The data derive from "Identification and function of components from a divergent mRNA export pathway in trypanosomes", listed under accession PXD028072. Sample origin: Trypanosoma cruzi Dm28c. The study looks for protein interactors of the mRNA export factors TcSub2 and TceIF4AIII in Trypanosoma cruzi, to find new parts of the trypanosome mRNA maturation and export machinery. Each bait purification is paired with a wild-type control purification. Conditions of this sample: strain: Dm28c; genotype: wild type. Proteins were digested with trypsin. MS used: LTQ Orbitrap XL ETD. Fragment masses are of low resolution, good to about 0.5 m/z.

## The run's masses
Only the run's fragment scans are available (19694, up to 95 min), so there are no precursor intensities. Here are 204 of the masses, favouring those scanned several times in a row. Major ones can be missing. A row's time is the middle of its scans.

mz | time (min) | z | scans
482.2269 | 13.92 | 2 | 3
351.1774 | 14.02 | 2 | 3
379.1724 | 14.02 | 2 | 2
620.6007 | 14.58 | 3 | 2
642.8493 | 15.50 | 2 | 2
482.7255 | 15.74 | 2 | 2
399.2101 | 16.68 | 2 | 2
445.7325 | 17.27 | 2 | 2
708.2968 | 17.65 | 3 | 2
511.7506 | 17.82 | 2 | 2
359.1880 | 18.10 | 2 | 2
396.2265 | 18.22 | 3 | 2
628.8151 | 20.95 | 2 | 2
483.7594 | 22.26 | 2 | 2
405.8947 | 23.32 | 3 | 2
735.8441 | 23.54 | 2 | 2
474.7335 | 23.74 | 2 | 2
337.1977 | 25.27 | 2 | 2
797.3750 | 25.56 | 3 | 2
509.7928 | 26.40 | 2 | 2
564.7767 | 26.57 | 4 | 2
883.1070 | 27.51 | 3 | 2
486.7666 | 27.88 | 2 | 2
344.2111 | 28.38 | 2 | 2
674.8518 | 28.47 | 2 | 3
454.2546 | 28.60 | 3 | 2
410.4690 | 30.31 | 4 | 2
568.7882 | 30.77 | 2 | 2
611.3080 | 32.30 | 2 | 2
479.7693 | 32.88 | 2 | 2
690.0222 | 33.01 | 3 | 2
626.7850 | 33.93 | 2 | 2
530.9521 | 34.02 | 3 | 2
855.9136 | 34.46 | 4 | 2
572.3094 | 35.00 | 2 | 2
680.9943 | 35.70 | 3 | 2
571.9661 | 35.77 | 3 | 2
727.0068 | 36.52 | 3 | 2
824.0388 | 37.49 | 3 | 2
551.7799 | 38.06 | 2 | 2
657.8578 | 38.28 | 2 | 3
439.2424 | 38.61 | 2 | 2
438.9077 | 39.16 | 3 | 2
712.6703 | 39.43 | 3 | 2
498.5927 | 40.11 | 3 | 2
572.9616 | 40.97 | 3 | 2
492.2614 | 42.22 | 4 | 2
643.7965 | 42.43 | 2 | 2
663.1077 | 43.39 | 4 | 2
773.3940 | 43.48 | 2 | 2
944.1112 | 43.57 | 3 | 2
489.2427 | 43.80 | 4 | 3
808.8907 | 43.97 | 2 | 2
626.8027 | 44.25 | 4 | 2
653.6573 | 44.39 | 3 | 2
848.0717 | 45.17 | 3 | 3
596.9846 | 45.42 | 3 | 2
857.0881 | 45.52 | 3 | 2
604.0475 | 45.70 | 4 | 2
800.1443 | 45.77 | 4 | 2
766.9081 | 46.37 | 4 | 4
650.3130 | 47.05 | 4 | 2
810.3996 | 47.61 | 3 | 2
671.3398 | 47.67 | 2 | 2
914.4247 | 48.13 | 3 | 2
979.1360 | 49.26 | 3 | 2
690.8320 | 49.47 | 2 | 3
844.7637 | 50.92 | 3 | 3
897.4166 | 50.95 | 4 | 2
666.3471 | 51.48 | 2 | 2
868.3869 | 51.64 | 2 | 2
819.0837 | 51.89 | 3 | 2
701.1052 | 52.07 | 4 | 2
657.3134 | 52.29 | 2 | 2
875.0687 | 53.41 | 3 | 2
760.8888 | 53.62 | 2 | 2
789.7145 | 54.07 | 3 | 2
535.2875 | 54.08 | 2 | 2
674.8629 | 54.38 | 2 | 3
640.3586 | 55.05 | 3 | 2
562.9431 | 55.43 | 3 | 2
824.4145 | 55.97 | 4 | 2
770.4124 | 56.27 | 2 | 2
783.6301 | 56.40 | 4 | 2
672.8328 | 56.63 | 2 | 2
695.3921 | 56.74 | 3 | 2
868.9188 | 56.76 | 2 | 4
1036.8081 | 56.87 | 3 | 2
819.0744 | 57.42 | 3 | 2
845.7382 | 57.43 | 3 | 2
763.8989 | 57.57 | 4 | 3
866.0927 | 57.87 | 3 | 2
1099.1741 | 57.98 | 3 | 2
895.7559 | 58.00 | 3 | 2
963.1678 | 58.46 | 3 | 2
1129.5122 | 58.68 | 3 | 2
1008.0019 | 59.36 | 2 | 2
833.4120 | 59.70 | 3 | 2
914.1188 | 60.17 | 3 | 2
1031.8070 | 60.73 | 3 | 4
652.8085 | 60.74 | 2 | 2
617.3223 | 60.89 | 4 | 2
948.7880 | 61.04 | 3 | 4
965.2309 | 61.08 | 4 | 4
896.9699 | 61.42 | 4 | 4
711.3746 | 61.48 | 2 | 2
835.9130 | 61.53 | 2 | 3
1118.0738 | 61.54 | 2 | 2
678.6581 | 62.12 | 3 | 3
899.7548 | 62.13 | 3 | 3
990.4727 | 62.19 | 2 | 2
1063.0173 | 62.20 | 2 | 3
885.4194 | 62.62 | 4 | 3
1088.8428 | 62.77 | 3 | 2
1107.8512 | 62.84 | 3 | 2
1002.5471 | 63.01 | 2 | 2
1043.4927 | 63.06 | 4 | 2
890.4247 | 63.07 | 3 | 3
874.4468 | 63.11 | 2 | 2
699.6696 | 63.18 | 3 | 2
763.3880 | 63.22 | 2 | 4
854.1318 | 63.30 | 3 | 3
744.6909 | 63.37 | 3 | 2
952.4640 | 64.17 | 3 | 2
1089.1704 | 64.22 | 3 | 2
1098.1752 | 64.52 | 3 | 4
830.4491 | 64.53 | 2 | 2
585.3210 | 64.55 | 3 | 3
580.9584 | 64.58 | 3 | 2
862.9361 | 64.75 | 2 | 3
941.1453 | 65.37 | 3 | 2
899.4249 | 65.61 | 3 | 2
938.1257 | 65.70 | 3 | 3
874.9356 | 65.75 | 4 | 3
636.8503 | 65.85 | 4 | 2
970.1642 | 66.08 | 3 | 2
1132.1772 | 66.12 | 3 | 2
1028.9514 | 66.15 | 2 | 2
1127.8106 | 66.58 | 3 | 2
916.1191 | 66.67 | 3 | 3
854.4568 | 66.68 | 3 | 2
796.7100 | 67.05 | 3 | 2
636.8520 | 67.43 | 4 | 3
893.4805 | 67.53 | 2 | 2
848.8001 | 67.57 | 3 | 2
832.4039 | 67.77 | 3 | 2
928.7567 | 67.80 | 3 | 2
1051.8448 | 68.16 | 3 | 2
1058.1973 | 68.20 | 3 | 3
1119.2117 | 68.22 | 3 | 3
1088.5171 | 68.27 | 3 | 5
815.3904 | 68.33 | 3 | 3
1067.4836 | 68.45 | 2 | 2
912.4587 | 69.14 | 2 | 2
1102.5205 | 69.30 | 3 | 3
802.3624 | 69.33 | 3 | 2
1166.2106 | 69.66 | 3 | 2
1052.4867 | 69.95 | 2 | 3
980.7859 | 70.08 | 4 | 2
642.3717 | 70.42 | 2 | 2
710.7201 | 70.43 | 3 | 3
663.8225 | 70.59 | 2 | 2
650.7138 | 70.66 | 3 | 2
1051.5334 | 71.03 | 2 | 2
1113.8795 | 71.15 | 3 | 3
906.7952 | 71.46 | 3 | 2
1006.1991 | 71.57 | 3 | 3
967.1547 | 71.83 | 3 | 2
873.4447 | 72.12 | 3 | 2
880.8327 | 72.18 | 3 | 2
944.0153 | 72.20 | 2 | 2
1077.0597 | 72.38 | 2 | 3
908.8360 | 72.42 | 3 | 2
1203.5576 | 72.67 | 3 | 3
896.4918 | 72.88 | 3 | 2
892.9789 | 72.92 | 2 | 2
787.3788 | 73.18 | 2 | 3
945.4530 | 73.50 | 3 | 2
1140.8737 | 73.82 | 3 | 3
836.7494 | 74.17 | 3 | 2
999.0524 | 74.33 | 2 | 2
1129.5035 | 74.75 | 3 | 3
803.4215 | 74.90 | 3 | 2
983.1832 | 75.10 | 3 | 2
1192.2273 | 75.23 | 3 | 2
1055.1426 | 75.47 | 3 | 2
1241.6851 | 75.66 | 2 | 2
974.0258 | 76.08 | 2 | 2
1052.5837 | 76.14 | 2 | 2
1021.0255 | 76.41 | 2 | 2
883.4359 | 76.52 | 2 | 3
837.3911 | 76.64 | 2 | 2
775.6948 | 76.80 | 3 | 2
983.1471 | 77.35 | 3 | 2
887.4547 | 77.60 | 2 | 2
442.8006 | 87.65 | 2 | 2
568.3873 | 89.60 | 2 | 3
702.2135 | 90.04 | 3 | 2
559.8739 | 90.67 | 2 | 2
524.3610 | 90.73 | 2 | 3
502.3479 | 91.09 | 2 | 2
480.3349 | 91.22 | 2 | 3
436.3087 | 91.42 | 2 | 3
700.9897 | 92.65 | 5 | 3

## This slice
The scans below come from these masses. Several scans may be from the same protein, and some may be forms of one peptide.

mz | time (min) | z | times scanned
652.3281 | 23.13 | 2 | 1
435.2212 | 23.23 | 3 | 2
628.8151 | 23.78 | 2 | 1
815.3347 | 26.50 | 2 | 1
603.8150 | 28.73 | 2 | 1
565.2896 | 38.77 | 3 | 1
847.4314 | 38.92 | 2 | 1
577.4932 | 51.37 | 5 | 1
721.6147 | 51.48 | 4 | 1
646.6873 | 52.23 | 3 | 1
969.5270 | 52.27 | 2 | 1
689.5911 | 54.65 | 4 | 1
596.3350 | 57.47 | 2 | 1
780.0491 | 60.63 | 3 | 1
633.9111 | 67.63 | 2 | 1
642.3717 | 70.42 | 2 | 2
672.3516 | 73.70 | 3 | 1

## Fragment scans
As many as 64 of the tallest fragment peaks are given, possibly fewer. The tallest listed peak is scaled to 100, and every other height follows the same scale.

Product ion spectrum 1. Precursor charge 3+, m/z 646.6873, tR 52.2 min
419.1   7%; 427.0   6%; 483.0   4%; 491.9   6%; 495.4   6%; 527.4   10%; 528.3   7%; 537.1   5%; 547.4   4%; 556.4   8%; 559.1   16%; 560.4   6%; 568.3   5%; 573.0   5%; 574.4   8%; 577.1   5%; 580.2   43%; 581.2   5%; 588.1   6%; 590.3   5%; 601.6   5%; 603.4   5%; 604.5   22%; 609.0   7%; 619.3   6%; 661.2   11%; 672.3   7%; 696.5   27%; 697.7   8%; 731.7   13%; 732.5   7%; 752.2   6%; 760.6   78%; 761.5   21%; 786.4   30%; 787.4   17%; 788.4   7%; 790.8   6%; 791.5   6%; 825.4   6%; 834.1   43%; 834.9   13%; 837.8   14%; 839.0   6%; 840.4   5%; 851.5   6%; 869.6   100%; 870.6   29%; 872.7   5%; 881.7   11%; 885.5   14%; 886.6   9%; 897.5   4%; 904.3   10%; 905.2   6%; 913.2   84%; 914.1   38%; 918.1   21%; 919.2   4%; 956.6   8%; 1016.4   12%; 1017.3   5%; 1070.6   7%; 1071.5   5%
Rank 1: ISAM[Oxidation]GAAIHNAVNIAEIVK - very high
Peaks accounted for: y5 559.1, y6 +I 672.3, y7 +N 786.4, y8 +V 885.5, y9 +A 956.6, y10 +N 1070.6, y11^2 +H 604.5, y12^2 +I 661.2, y13^2 +A 696.5, y15^2 +GA 760.6, y16^2 +M[Oxidation] 834.1, y16^3 556.4, y17^2 +A 869.6, y17^3 580.2, y18^2 +S 913.2, b4 419.1, b10^2 491.9, b11^2 +A 527.4, b17-H2O^2 837.8, y7+i 787.4, y8+i 886.6, y10+i 1071.5

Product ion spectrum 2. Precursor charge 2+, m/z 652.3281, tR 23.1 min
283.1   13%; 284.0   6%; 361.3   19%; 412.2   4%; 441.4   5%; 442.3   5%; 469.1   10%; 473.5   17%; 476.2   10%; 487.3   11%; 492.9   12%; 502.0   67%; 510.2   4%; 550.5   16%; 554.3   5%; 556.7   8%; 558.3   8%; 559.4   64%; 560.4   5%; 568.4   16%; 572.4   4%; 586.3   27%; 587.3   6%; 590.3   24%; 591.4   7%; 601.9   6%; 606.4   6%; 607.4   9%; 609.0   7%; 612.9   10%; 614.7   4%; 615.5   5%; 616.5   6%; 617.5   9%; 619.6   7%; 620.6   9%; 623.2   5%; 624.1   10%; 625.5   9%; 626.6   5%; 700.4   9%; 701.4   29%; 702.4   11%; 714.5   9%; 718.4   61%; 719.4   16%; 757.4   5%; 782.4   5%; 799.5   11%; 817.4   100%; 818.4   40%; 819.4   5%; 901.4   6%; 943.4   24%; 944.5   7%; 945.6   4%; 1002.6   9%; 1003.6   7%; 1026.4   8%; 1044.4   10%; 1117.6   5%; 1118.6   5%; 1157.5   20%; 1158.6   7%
Rank 1: GEDGKVQNDTIK - very high
Peaks accounted for: y3 +TIK 361.3, y4 +D 476.2, y5 +N 590.3, y6 +Q 718.4, y7 +V 817.4, y8^2 +K 473.5, y9 +G 1002.6, y9^2 502.0, y10 +D 1117.6, y10^2 559.4, b5 487.3, b6 +V 586.3, b7 +Q 714.5, b9 +ND 943.4, b10 +T 1044.4, b11 +I 1157.5, y5-H2O 572.4, y6-H2O 700.4, y6-NH3 701.4, y7-H2O 799.5, b5-H2O 469.1, b6-H2O 568.4, b10-H2O 1026.4, a6 558.3, b6+i 587.3, y5+i 591.4, y6-NH3+i 702.4, y6+i 719.4, y7+i 818.4, b9+i 944.5, y9+i 1003.6, b11+i 1158.6

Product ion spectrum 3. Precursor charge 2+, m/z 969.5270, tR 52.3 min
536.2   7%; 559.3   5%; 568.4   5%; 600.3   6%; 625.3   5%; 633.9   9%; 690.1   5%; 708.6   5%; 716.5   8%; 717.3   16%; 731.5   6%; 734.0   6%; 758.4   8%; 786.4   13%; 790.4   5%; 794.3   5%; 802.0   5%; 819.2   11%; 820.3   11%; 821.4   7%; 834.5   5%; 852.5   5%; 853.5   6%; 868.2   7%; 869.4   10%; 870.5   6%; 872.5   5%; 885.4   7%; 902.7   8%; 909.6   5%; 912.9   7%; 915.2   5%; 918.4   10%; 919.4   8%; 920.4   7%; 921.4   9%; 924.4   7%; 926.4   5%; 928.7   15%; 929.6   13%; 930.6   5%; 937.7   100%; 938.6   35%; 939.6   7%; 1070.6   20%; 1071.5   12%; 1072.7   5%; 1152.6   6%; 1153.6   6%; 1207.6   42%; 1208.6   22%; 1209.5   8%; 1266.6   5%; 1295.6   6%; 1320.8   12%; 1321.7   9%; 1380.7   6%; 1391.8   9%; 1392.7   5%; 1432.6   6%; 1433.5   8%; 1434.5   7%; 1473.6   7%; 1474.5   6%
The same neutral mass as scan 1, in a different charge state and at about the same time. The peaks in common include scan 1's y5, y7, y8, y10, y17^2 and y18^2.
Rank 1: ISAM[Oxidation]GAAIHNAVNIAEIVK - very high
Peaks accounted for: y5 559.3, y7 +NI 786.4, y8 +V 885.4, y10 +NA 1070.6, y11 +H 1207.6, y12 +I 1320.8, y13 +A 1391.8, y17^2 869.4, y18^2 +S 912.9, b12 1152.6, b13 +N 1266.6, b13^2 633.9, b7-H2O 600.3, y10+i 1071.5, y11+i 1208.6, y12+i 1321.7, y13+i 1392.7

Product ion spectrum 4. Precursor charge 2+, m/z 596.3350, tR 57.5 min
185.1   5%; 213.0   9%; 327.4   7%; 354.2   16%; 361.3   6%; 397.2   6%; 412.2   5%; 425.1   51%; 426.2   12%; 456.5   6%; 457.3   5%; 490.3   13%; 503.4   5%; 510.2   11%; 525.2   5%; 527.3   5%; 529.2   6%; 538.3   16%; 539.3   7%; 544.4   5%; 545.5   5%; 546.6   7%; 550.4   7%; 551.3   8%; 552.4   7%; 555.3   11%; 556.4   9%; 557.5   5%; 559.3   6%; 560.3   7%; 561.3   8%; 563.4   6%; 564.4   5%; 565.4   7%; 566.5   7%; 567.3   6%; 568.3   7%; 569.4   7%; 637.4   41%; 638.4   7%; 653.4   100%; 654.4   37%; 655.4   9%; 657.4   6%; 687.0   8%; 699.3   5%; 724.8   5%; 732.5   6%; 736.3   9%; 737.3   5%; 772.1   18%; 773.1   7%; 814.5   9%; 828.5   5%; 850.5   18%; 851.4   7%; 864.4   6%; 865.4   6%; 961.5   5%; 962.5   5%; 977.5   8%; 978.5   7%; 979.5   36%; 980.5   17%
Rank 1: VLENVFETLK - very high
Peaks accounted for: y3 +TLK 361.3, y4 +E 490.3, y5 +F 637.4, y6 +V 736.3, y7 +N 850.5, y8 +E 979.5, b2 +VL 213.0, b5 +ENV 555.3, y8-H2O 961.5, b5-NH3 538.3, b7-NH3 814.5, a2 185.1, a5 527.3, b5-NH3+i 539.3, y5+i 638.4, y7+i 851.4, y8+i 980.5

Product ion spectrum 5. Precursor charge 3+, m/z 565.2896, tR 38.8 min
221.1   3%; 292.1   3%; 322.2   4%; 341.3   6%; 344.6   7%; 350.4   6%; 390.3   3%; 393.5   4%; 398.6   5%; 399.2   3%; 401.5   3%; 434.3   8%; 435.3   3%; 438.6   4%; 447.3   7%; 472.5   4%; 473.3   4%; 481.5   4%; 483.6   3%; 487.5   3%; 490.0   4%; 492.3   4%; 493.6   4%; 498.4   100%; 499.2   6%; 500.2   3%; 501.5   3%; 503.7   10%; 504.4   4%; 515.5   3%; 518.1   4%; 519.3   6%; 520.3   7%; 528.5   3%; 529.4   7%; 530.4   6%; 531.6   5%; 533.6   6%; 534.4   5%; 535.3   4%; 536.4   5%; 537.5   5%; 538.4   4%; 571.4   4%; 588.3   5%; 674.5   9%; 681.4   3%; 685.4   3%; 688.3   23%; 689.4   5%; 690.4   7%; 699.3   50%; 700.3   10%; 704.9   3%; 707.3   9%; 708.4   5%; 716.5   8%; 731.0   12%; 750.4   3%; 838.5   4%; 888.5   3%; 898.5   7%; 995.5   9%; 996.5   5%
Rank 1: NHVGYQPPLPESEVK - high
Peaks accounted for: y6 688.3, y8 +PL 898.5, y9 +P 995.5, y9^2 498.4, b5 571.4, b6 +Q 699.3, b9^2 +PPL 503.7, y6+i 689.4, b6+i 700.3, y9+i 996.5

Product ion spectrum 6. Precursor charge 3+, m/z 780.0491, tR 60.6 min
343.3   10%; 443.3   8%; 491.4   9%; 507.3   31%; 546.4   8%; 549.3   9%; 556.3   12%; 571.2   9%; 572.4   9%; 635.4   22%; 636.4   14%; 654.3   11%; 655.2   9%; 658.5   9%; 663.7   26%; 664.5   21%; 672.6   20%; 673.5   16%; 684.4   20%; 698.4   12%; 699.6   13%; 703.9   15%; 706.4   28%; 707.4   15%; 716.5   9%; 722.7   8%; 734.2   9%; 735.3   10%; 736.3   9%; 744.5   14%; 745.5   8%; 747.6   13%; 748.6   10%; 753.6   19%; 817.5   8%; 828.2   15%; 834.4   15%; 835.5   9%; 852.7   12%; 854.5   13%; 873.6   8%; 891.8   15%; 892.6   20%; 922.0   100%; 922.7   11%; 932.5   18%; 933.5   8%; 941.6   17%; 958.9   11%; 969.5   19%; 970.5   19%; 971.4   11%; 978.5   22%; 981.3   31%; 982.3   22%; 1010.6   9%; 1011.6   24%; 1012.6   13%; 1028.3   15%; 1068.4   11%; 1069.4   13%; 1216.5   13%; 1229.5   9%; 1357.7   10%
Rank 1: IDDIVQSTEDLQFQAQGFQR - very high
Peaks accounted for: y4 507.3, y5 +Q 635.4, y6 +A 706.4, y7 +Q 834.4, y8 +F 981.3, y8^2 491.4, y12^2 734.2, y14^2 +ST 828.2, y15^2 +Q 891.8, y16^2 +V 941.6, b5 556.3, b6 +Q 684.4, b12 1357.7, b15^2 +FQA 852.7, y9-H2O^2 546.4, b8-H2O 854.5, y6+i 707.4, y7+i 835.5, y8+i 982.3

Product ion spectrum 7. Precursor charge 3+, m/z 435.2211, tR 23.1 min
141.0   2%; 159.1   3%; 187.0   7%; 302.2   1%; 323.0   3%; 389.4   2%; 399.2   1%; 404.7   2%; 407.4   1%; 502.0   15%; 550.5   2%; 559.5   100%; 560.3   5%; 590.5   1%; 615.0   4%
Rank 1: GEDGKVQNDTIK - high
Peaks accounted for: y9^2 502.0, y10^2 +D 559.5, b2 +GE 187.0, b3 +D 302.2, y10-H2O^2 550.5, y11-H2O^2 615.0, a2 159.1

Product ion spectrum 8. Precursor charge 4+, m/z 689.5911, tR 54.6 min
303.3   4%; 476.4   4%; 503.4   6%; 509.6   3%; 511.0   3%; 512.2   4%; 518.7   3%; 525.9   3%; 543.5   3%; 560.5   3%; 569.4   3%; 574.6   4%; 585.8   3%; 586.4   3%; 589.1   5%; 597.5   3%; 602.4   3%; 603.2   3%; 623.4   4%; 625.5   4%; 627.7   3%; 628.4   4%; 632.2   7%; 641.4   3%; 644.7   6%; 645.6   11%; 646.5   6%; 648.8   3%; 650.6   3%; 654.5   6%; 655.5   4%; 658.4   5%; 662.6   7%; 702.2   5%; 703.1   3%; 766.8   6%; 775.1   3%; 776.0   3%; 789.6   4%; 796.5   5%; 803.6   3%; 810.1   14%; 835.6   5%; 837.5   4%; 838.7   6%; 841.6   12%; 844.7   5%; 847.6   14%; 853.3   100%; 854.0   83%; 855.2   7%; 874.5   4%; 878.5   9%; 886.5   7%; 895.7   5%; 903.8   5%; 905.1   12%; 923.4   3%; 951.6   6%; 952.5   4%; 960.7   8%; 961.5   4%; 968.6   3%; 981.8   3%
Rank 1: VVGLHQTTDVSSEIIHDEYEAIDGK - very high
Peaks accounted for: y5 503.4, y11^2 645.6, y14^2 +SEI 810.1, y17^2 +DVS 960.7, b9 951.6, y23^3 or y15^2 853.3, b9+i 952.5

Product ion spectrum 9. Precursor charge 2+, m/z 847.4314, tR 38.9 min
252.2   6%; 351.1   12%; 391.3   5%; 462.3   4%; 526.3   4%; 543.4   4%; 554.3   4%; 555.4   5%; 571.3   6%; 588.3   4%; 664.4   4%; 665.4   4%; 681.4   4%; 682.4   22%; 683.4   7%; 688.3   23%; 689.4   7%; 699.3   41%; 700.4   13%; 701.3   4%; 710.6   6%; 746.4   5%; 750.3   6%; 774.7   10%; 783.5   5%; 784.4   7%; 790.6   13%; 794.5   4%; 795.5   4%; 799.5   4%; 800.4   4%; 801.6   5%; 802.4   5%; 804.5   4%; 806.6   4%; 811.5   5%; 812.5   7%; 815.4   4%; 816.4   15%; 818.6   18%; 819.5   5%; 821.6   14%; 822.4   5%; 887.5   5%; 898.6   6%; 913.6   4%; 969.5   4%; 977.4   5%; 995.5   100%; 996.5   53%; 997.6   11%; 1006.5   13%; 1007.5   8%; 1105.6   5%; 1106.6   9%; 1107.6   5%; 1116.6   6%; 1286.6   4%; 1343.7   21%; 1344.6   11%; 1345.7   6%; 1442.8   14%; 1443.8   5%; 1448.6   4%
Same neutral mass as scan 5, at another charge and at about the same time. Recurring here: that scan's b5, b6, y6, y8 and y9.
Rank 1: NHVGYQPPLPESEVK - very high
Peaks accounted for: y4 462.3, y6 +PE 688.3, y7 +L 801.6, y8 +P 898.6, y9 +P 995.5, y11 +YQ 1286.6, y12 +G 1343.7, y13 +V 1442.8, y14^2 +H 790.6, b2 +NH 252.2, b3 +V 351.1, b5 +GY 571.3, b6 +Q 699.3, b9 +PPL 1006.5, b13 1448.6, b14^2 +V 774.7, y7-H2O 783.5, y7-NH3 784.4, y9-H2O 977.4, y10-H2O 1105.6, y10-NH3 1106.6, b4-NH3 391.3, b5-NH3 554.3, b6-H2O 681.4, b6-NH3 682.4, b6-NH3+i 683.4, y6+i 689.4, b6+i 700.4, y9+i 996.5, b9+i 1007.5, y10-NH3+i 1107.6, y12+i 1344.6, y13+i 1443.8

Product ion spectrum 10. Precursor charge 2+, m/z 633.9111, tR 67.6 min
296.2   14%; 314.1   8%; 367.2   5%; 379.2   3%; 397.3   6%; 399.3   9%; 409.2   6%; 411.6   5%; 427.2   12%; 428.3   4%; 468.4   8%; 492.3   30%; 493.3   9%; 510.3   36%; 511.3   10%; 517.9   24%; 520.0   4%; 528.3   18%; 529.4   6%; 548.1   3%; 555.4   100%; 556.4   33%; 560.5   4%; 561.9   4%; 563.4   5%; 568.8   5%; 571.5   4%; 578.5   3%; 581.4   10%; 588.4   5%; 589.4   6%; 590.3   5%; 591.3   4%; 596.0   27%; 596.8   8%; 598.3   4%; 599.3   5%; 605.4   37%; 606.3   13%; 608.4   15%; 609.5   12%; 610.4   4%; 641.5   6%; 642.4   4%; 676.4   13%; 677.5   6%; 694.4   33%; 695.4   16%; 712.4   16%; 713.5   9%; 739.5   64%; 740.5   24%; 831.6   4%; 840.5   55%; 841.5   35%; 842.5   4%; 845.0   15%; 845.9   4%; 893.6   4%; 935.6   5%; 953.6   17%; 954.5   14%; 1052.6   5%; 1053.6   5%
Rank 1: LTVLTIAPLLGR - very high
Peaks accounted for: y5 555.4, y7 +IA 739.5, y8 +T 840.5, y9 +L 953.6, y10 +V 1052.6, b3 +LTV 314.1, b4 +L 427.2, b5 +T 528.3, b6 +I 641.5, b7 +A 712.4, y9-H2O 935.6, y10-H2O^2 517.9, b3-H2O 296.2, b4-H2O 409.2, b5-H2O 510.3, b7-H2O 694.4, a4 399.3, b4+i 428.3, b5-H2O+i 511.3, b5+i 529.4, y5+i 556.4, b7-H2O+i 695.4, b7+i 713.5, y7+i 740.5, y8+i 841.5

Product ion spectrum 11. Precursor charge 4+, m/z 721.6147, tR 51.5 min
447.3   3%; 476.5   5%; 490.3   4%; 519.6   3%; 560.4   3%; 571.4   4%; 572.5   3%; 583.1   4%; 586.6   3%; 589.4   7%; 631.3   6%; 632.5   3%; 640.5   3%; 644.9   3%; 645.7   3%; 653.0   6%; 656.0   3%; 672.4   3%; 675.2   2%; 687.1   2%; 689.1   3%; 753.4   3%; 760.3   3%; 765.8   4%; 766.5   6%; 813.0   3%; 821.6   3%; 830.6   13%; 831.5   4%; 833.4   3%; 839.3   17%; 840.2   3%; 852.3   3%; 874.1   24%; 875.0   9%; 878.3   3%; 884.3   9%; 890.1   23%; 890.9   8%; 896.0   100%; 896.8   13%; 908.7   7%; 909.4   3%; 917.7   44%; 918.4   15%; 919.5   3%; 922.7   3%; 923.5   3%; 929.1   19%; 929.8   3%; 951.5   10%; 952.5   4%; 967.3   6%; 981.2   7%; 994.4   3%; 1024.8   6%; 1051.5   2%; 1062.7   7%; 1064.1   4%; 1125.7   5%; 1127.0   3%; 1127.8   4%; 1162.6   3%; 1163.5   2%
Against scan 8, the neutral mass is about 128.09 Da heavier. The peaks in common include that scan's b9. Shifted by that mass, divided by the ion's charge: that scan's y5 to 631.3 (y6 here), y14^2 to 874.1 (y15^2 here).
Rank 1: VVGLHQTTDVSSEIIHDEYEAIDGKK - very high
Peaks accounted for: y4 447.3, y5 +I 560.4, y6 +A 631.3, y14^2 830.6, y15^2 +S 874.1, y16^2 +S 917.7, y22^3 839.3, y24^3 +GL 896.0, y25^3 +V 929.1, b9 951.5, y6+i 632.5, b9+i 952.5

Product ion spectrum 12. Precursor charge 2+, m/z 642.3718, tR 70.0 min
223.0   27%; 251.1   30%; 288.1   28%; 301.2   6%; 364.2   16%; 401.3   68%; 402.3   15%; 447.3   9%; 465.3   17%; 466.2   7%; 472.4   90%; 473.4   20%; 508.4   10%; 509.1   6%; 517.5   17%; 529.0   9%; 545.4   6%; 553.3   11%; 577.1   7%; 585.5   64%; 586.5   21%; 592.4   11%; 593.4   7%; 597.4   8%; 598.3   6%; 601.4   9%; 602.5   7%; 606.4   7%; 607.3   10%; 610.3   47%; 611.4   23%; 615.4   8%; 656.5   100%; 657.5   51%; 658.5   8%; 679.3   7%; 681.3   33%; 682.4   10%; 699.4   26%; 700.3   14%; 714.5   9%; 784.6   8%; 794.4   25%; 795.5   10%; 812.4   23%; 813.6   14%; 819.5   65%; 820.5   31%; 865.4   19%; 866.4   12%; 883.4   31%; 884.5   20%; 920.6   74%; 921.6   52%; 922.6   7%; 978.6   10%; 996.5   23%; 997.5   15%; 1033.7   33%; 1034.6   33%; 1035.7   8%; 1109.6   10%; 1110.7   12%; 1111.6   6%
Rank 1: SYITYAIALLR - very high
Peaks accounted for: y2 +LR 288.1, y3 +L 401.3, y4 +A 472.4, y5 +I 585.5, y6 +A 656.5, y7 +Y 819.5, y8 +T 920.6, y9 +I 1033.7, y9^2 517.5, b2 +SY 251.1, b3 +I 364.2, b4 +T 465.3, b6 +YA 699.4, b7 +I 812.4, b8 +A 883.4, b9 +L 996.5, b10 +L 1109.6, b4-H2O 447.3, b5-H2O 610.3, b7-H2O 794.4, b8-H2O 865.4, b9-H2O 978.6, a2 223.0, y3+i 402.3, b4+i 466.2, y4+i 473.4, y5+i 586.5, b5-H2O+i 611.4, y6+i 657.5, b6+i 700.3, b7-H2O+i 795.5, y7+i 820.5, b8-H2O+i 866.4, b8+i 884.5, y8+i 921.6, b9+i 997.5

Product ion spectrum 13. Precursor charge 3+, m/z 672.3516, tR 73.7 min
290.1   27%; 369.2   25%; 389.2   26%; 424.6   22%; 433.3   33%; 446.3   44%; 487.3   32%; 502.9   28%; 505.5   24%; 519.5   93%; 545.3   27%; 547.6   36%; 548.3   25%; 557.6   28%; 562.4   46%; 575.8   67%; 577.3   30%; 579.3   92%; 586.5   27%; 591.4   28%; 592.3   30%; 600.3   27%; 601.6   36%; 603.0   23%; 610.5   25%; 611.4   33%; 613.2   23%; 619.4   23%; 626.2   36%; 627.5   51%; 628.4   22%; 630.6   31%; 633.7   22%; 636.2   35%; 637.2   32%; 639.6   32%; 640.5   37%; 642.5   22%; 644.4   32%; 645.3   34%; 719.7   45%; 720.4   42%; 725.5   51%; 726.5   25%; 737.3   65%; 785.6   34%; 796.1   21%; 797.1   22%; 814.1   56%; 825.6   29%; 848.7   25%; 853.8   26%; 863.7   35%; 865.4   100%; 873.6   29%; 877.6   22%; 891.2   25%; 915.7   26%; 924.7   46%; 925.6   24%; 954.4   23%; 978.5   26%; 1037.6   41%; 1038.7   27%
Rank 1: VPISASAVAQLIQC[Carbamidomethyl]MGVDR - very high
Peaks accounted for: y2 +DR 290.1, y3 +V 389.2, y4 +G 446.3, y5 +M 577.3, y6 +C[Carbamidomethyl] 737.3, y7 +Q 865.4, y8 +I 978.5, y10^2 +QL 610.5, y16^2 853.8, b7 626.2, b8 +V 725.5, b10 +AQ 924.7, b11 +L 1037.6, b11^2 519.5, b12^2 +I 575.8, b15^2 +QC[Carbamidomethyl]M 785.6, b16^2 +G 814.1, b17^2 +V 863.7, y6^2 or a4 369.2, b8+i 726.5, b10+i 925.6, b11+i 1038.7

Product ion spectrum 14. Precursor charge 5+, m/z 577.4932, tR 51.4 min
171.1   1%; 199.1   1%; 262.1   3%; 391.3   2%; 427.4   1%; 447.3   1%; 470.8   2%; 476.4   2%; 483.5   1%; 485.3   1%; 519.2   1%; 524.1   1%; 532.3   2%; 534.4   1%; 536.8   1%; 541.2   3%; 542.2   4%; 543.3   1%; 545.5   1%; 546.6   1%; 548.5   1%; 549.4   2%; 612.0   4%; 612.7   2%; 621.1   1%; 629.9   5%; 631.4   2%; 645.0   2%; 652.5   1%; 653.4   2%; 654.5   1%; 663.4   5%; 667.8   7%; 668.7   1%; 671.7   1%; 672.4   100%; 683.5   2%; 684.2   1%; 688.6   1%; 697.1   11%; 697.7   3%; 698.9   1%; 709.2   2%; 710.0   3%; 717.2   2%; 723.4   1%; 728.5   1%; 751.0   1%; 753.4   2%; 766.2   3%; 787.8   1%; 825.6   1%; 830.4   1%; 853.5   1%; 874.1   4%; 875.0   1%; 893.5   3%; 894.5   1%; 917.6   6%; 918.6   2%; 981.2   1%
The same neutral mass as scan 11, in a different charge state and at about the same time. Shared peaks include that scan's y6, y15^2 and y16^2.
Rank 1: VVGLHQTTDVSSEIIHDEYEAIDGKK - very high
Peaks accounted for: y6 631.4, y13^2 766.2, y15^2 +SE 874.1, y16^2 +S 917.6, y18^3 +DV 683.5, b9^2 476.4, y5-H2O 542.2, y5-H2O+i 543.3

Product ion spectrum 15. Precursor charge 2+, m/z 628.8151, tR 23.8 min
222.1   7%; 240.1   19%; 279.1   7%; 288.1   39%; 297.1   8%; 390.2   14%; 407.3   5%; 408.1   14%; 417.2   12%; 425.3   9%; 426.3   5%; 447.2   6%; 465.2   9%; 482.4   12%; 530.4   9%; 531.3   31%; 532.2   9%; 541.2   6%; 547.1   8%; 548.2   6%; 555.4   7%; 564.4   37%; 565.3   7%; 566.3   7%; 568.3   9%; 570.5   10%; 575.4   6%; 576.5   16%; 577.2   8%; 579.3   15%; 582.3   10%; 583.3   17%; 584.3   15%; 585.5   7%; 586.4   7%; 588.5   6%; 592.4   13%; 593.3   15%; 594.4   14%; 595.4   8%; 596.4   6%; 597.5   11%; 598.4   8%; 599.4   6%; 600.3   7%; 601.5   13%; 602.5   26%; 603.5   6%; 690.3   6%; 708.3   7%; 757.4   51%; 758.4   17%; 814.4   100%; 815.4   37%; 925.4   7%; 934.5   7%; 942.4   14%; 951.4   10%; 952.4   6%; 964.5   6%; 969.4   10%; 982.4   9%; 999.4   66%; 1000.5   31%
Rank 1: EKGQGPENEIR - very high
Peaks accounted for: y2 +IR 288.1, y3 +E 417.2, y4 +N 531.3, y6 +PE 757.4, y7 +G 814.4, y8 +Q 942.4, y9 +G 999.4, y10^2 +K 564.4, b9 969.4, y8-NH3 925.4, y9-NH3 982.4, b2-H2O 240.1, b3-H2O 297.1, b6-H2O 579.3, b7-H2O 708.3, b9-H2O 951.4, y4+i 532.2, y6+i 758.4, y7+i 815.4, y9+i 1000.5

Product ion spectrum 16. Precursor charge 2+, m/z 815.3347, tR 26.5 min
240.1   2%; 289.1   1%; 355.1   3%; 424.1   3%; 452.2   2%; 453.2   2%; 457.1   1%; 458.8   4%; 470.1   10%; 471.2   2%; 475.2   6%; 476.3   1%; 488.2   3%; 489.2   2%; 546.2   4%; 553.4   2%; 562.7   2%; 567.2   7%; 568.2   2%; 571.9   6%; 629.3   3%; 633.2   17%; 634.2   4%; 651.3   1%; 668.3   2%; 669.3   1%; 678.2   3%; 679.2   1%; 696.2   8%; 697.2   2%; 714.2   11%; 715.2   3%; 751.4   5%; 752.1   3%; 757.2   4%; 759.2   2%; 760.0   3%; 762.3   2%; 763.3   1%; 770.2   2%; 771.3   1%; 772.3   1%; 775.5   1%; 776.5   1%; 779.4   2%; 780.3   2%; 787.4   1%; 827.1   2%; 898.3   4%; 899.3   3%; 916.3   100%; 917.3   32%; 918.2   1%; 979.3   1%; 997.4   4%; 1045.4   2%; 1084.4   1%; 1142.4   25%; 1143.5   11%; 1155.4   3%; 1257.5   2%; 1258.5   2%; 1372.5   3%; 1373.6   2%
Rank 1: EQDDPEPGESAGENR - very high
Peaks accounted for: y2 +NR 289.1, y4 +GE 475.2, y5 +A 546.2, y6 +S 633.2, y7 +E 762.3, y9 +PG 916.3, y9^2 458.8, y10 +E 1045.4, y11 +P 1142.4, y11^2 571.9, y12 +D 1257.5, y12^2 629.3, y13 +D 1372.5, b4 488.2, b6 +PE 714.2, b9 +PGE 997.4, b11 +SA 1155.4, y9-H2O 898.3, y11-H2O^2 562.7, b2-H2O 240.1, b3-H2O 355.1, b4-H2O 470.1, b5-H2O 567.2, b6-H2O 696.2, b9-H2O 979.3, y4+i 476.3, y6+i 634.2, b6+i 715.2, y7+i 763.3, y9+i 917.3, y11+i 1143.5, y12+i 1258.5, y13+i 1373.6

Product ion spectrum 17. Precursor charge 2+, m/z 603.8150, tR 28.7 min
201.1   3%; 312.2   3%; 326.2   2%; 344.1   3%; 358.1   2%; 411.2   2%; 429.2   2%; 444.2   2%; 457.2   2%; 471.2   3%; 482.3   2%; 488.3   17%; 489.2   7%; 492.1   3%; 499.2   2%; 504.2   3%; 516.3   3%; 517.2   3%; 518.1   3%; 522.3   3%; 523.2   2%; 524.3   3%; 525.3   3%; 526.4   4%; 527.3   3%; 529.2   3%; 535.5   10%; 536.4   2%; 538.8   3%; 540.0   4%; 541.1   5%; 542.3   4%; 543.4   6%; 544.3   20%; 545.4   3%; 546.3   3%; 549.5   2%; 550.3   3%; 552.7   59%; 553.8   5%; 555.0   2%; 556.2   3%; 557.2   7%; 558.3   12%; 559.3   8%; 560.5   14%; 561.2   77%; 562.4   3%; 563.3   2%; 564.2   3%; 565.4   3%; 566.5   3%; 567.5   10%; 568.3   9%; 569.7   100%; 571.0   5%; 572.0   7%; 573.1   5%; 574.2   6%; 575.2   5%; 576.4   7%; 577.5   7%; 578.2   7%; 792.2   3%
Rank 1: SSYTLSAHKGR - very low; RGNTSGASTSLR - very low
Another sequence also explains some of the peaks.
Fragments explained for the leading candidate: y10^2 560.5, b9^2 488.3, a4 411.2

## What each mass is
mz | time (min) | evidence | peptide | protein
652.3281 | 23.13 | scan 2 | GEDGKVQNDTIK | DNA/RNA-binding protein Alba-like domain-containing protein (A0A2V2VUY5)
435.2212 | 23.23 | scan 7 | GEDGKVQNDTIK | DNA/RNA-binding protein Alba-like domain-containing protein (A0A2V2VUY5)
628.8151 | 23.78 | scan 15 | EKGQGPENEIR | DNA/RNA-binding protein Alba-like domain-containing protein (A0A2V2VUY5)
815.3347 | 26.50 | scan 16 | EQDDPEPGESAGENR | DNA/RNA-binding protein Alba-like domain-containing protein (A0A2V2VUY5)
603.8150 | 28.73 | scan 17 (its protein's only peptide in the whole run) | SSYTLSAHKGR (only a guess) | Doublecortin domain-containing protein (A0A2V2XBJ9), if the peptide is right (rests on one peptide)
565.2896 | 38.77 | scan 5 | NHVGYQPPLPESEVK | DNA/RNA-binding protein Alba-like domain-containing protein (A0A2V2VUY5)
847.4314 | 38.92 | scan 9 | NHVGYQPPLPESEVK | DNA/RNA-binding protein Alba-like domain-containing protein (A0A2V2VUY5)
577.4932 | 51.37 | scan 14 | VVGLHQTTDVSSEIIHDEYEAIDGKK | DNA/RNA-binding protein Alba-like domain-containing protein (A0A2V2VUY5)
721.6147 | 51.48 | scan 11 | VVGLHQTTDVSSEIIHDEYEAIDGKK | DNA/RNA-binding protein Alba-like domain-containing protein (A0A2V2VUY5)
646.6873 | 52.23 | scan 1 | ISAM[Oxidation]GAAIHNAVNIAEIVK | DNA/RNA-binding protein Alba-like domain-containing protein (A0A2V2VUY5)
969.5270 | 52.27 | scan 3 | ISAM[Oxidation]GAAIHNAVNIAEIVK | DNA/RNA-binding protein Alba-like domain-containing protein (A0A2V2VUY5)
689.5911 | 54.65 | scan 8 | VVGLHQTTDVSSEIIHDEYEAIDGK | DNA/RNA-binding protein Alba-like domain-containing protein (A0A2V2VUY5)
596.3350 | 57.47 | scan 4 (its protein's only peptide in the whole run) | VLENVFETLK | Dihydroxyacetone kinase (V5C2U9) (rests on one peptide)
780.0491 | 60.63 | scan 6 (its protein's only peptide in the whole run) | IDDIVQSTEDLQFQAQGFQR | Vesicule-associated membrane protein (V5BHA3) (rests on one peptide)
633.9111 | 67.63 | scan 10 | LTVLTIAPLLGR | ribose-phosphate diphosphokinase (A0A2V2W235)
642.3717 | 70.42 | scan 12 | SYITYAIALLR | DNA/RNA-binding protein Alba-like domain-containing protein (A0A2V2VUY5)
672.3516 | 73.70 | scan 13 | VPISASAVAQLIQC[Carbamidomethyl]MGVDR | ribose-phosphate diphosphokinase (A0A2V2W235)

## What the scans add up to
- Scans 1, 2, 3, 5, 7, 8, 9, 11, 12, 14, 15 and 16: 8 peptides of DNA/RNA-binding protein Alba-like domain-containing protein (C4B63_7g210, A0A2V2VUY5). These scans cover residues 21-31, 40-81, 84-109 and 133-162 of its 226 residues.
- Scans 10 and 13: 2 peptides of ribose-phosphate diphosphokinase (C4B63_2g380, A0A2V2W235). These scans cover residues 143-161 and 329-340 of its 362 residues.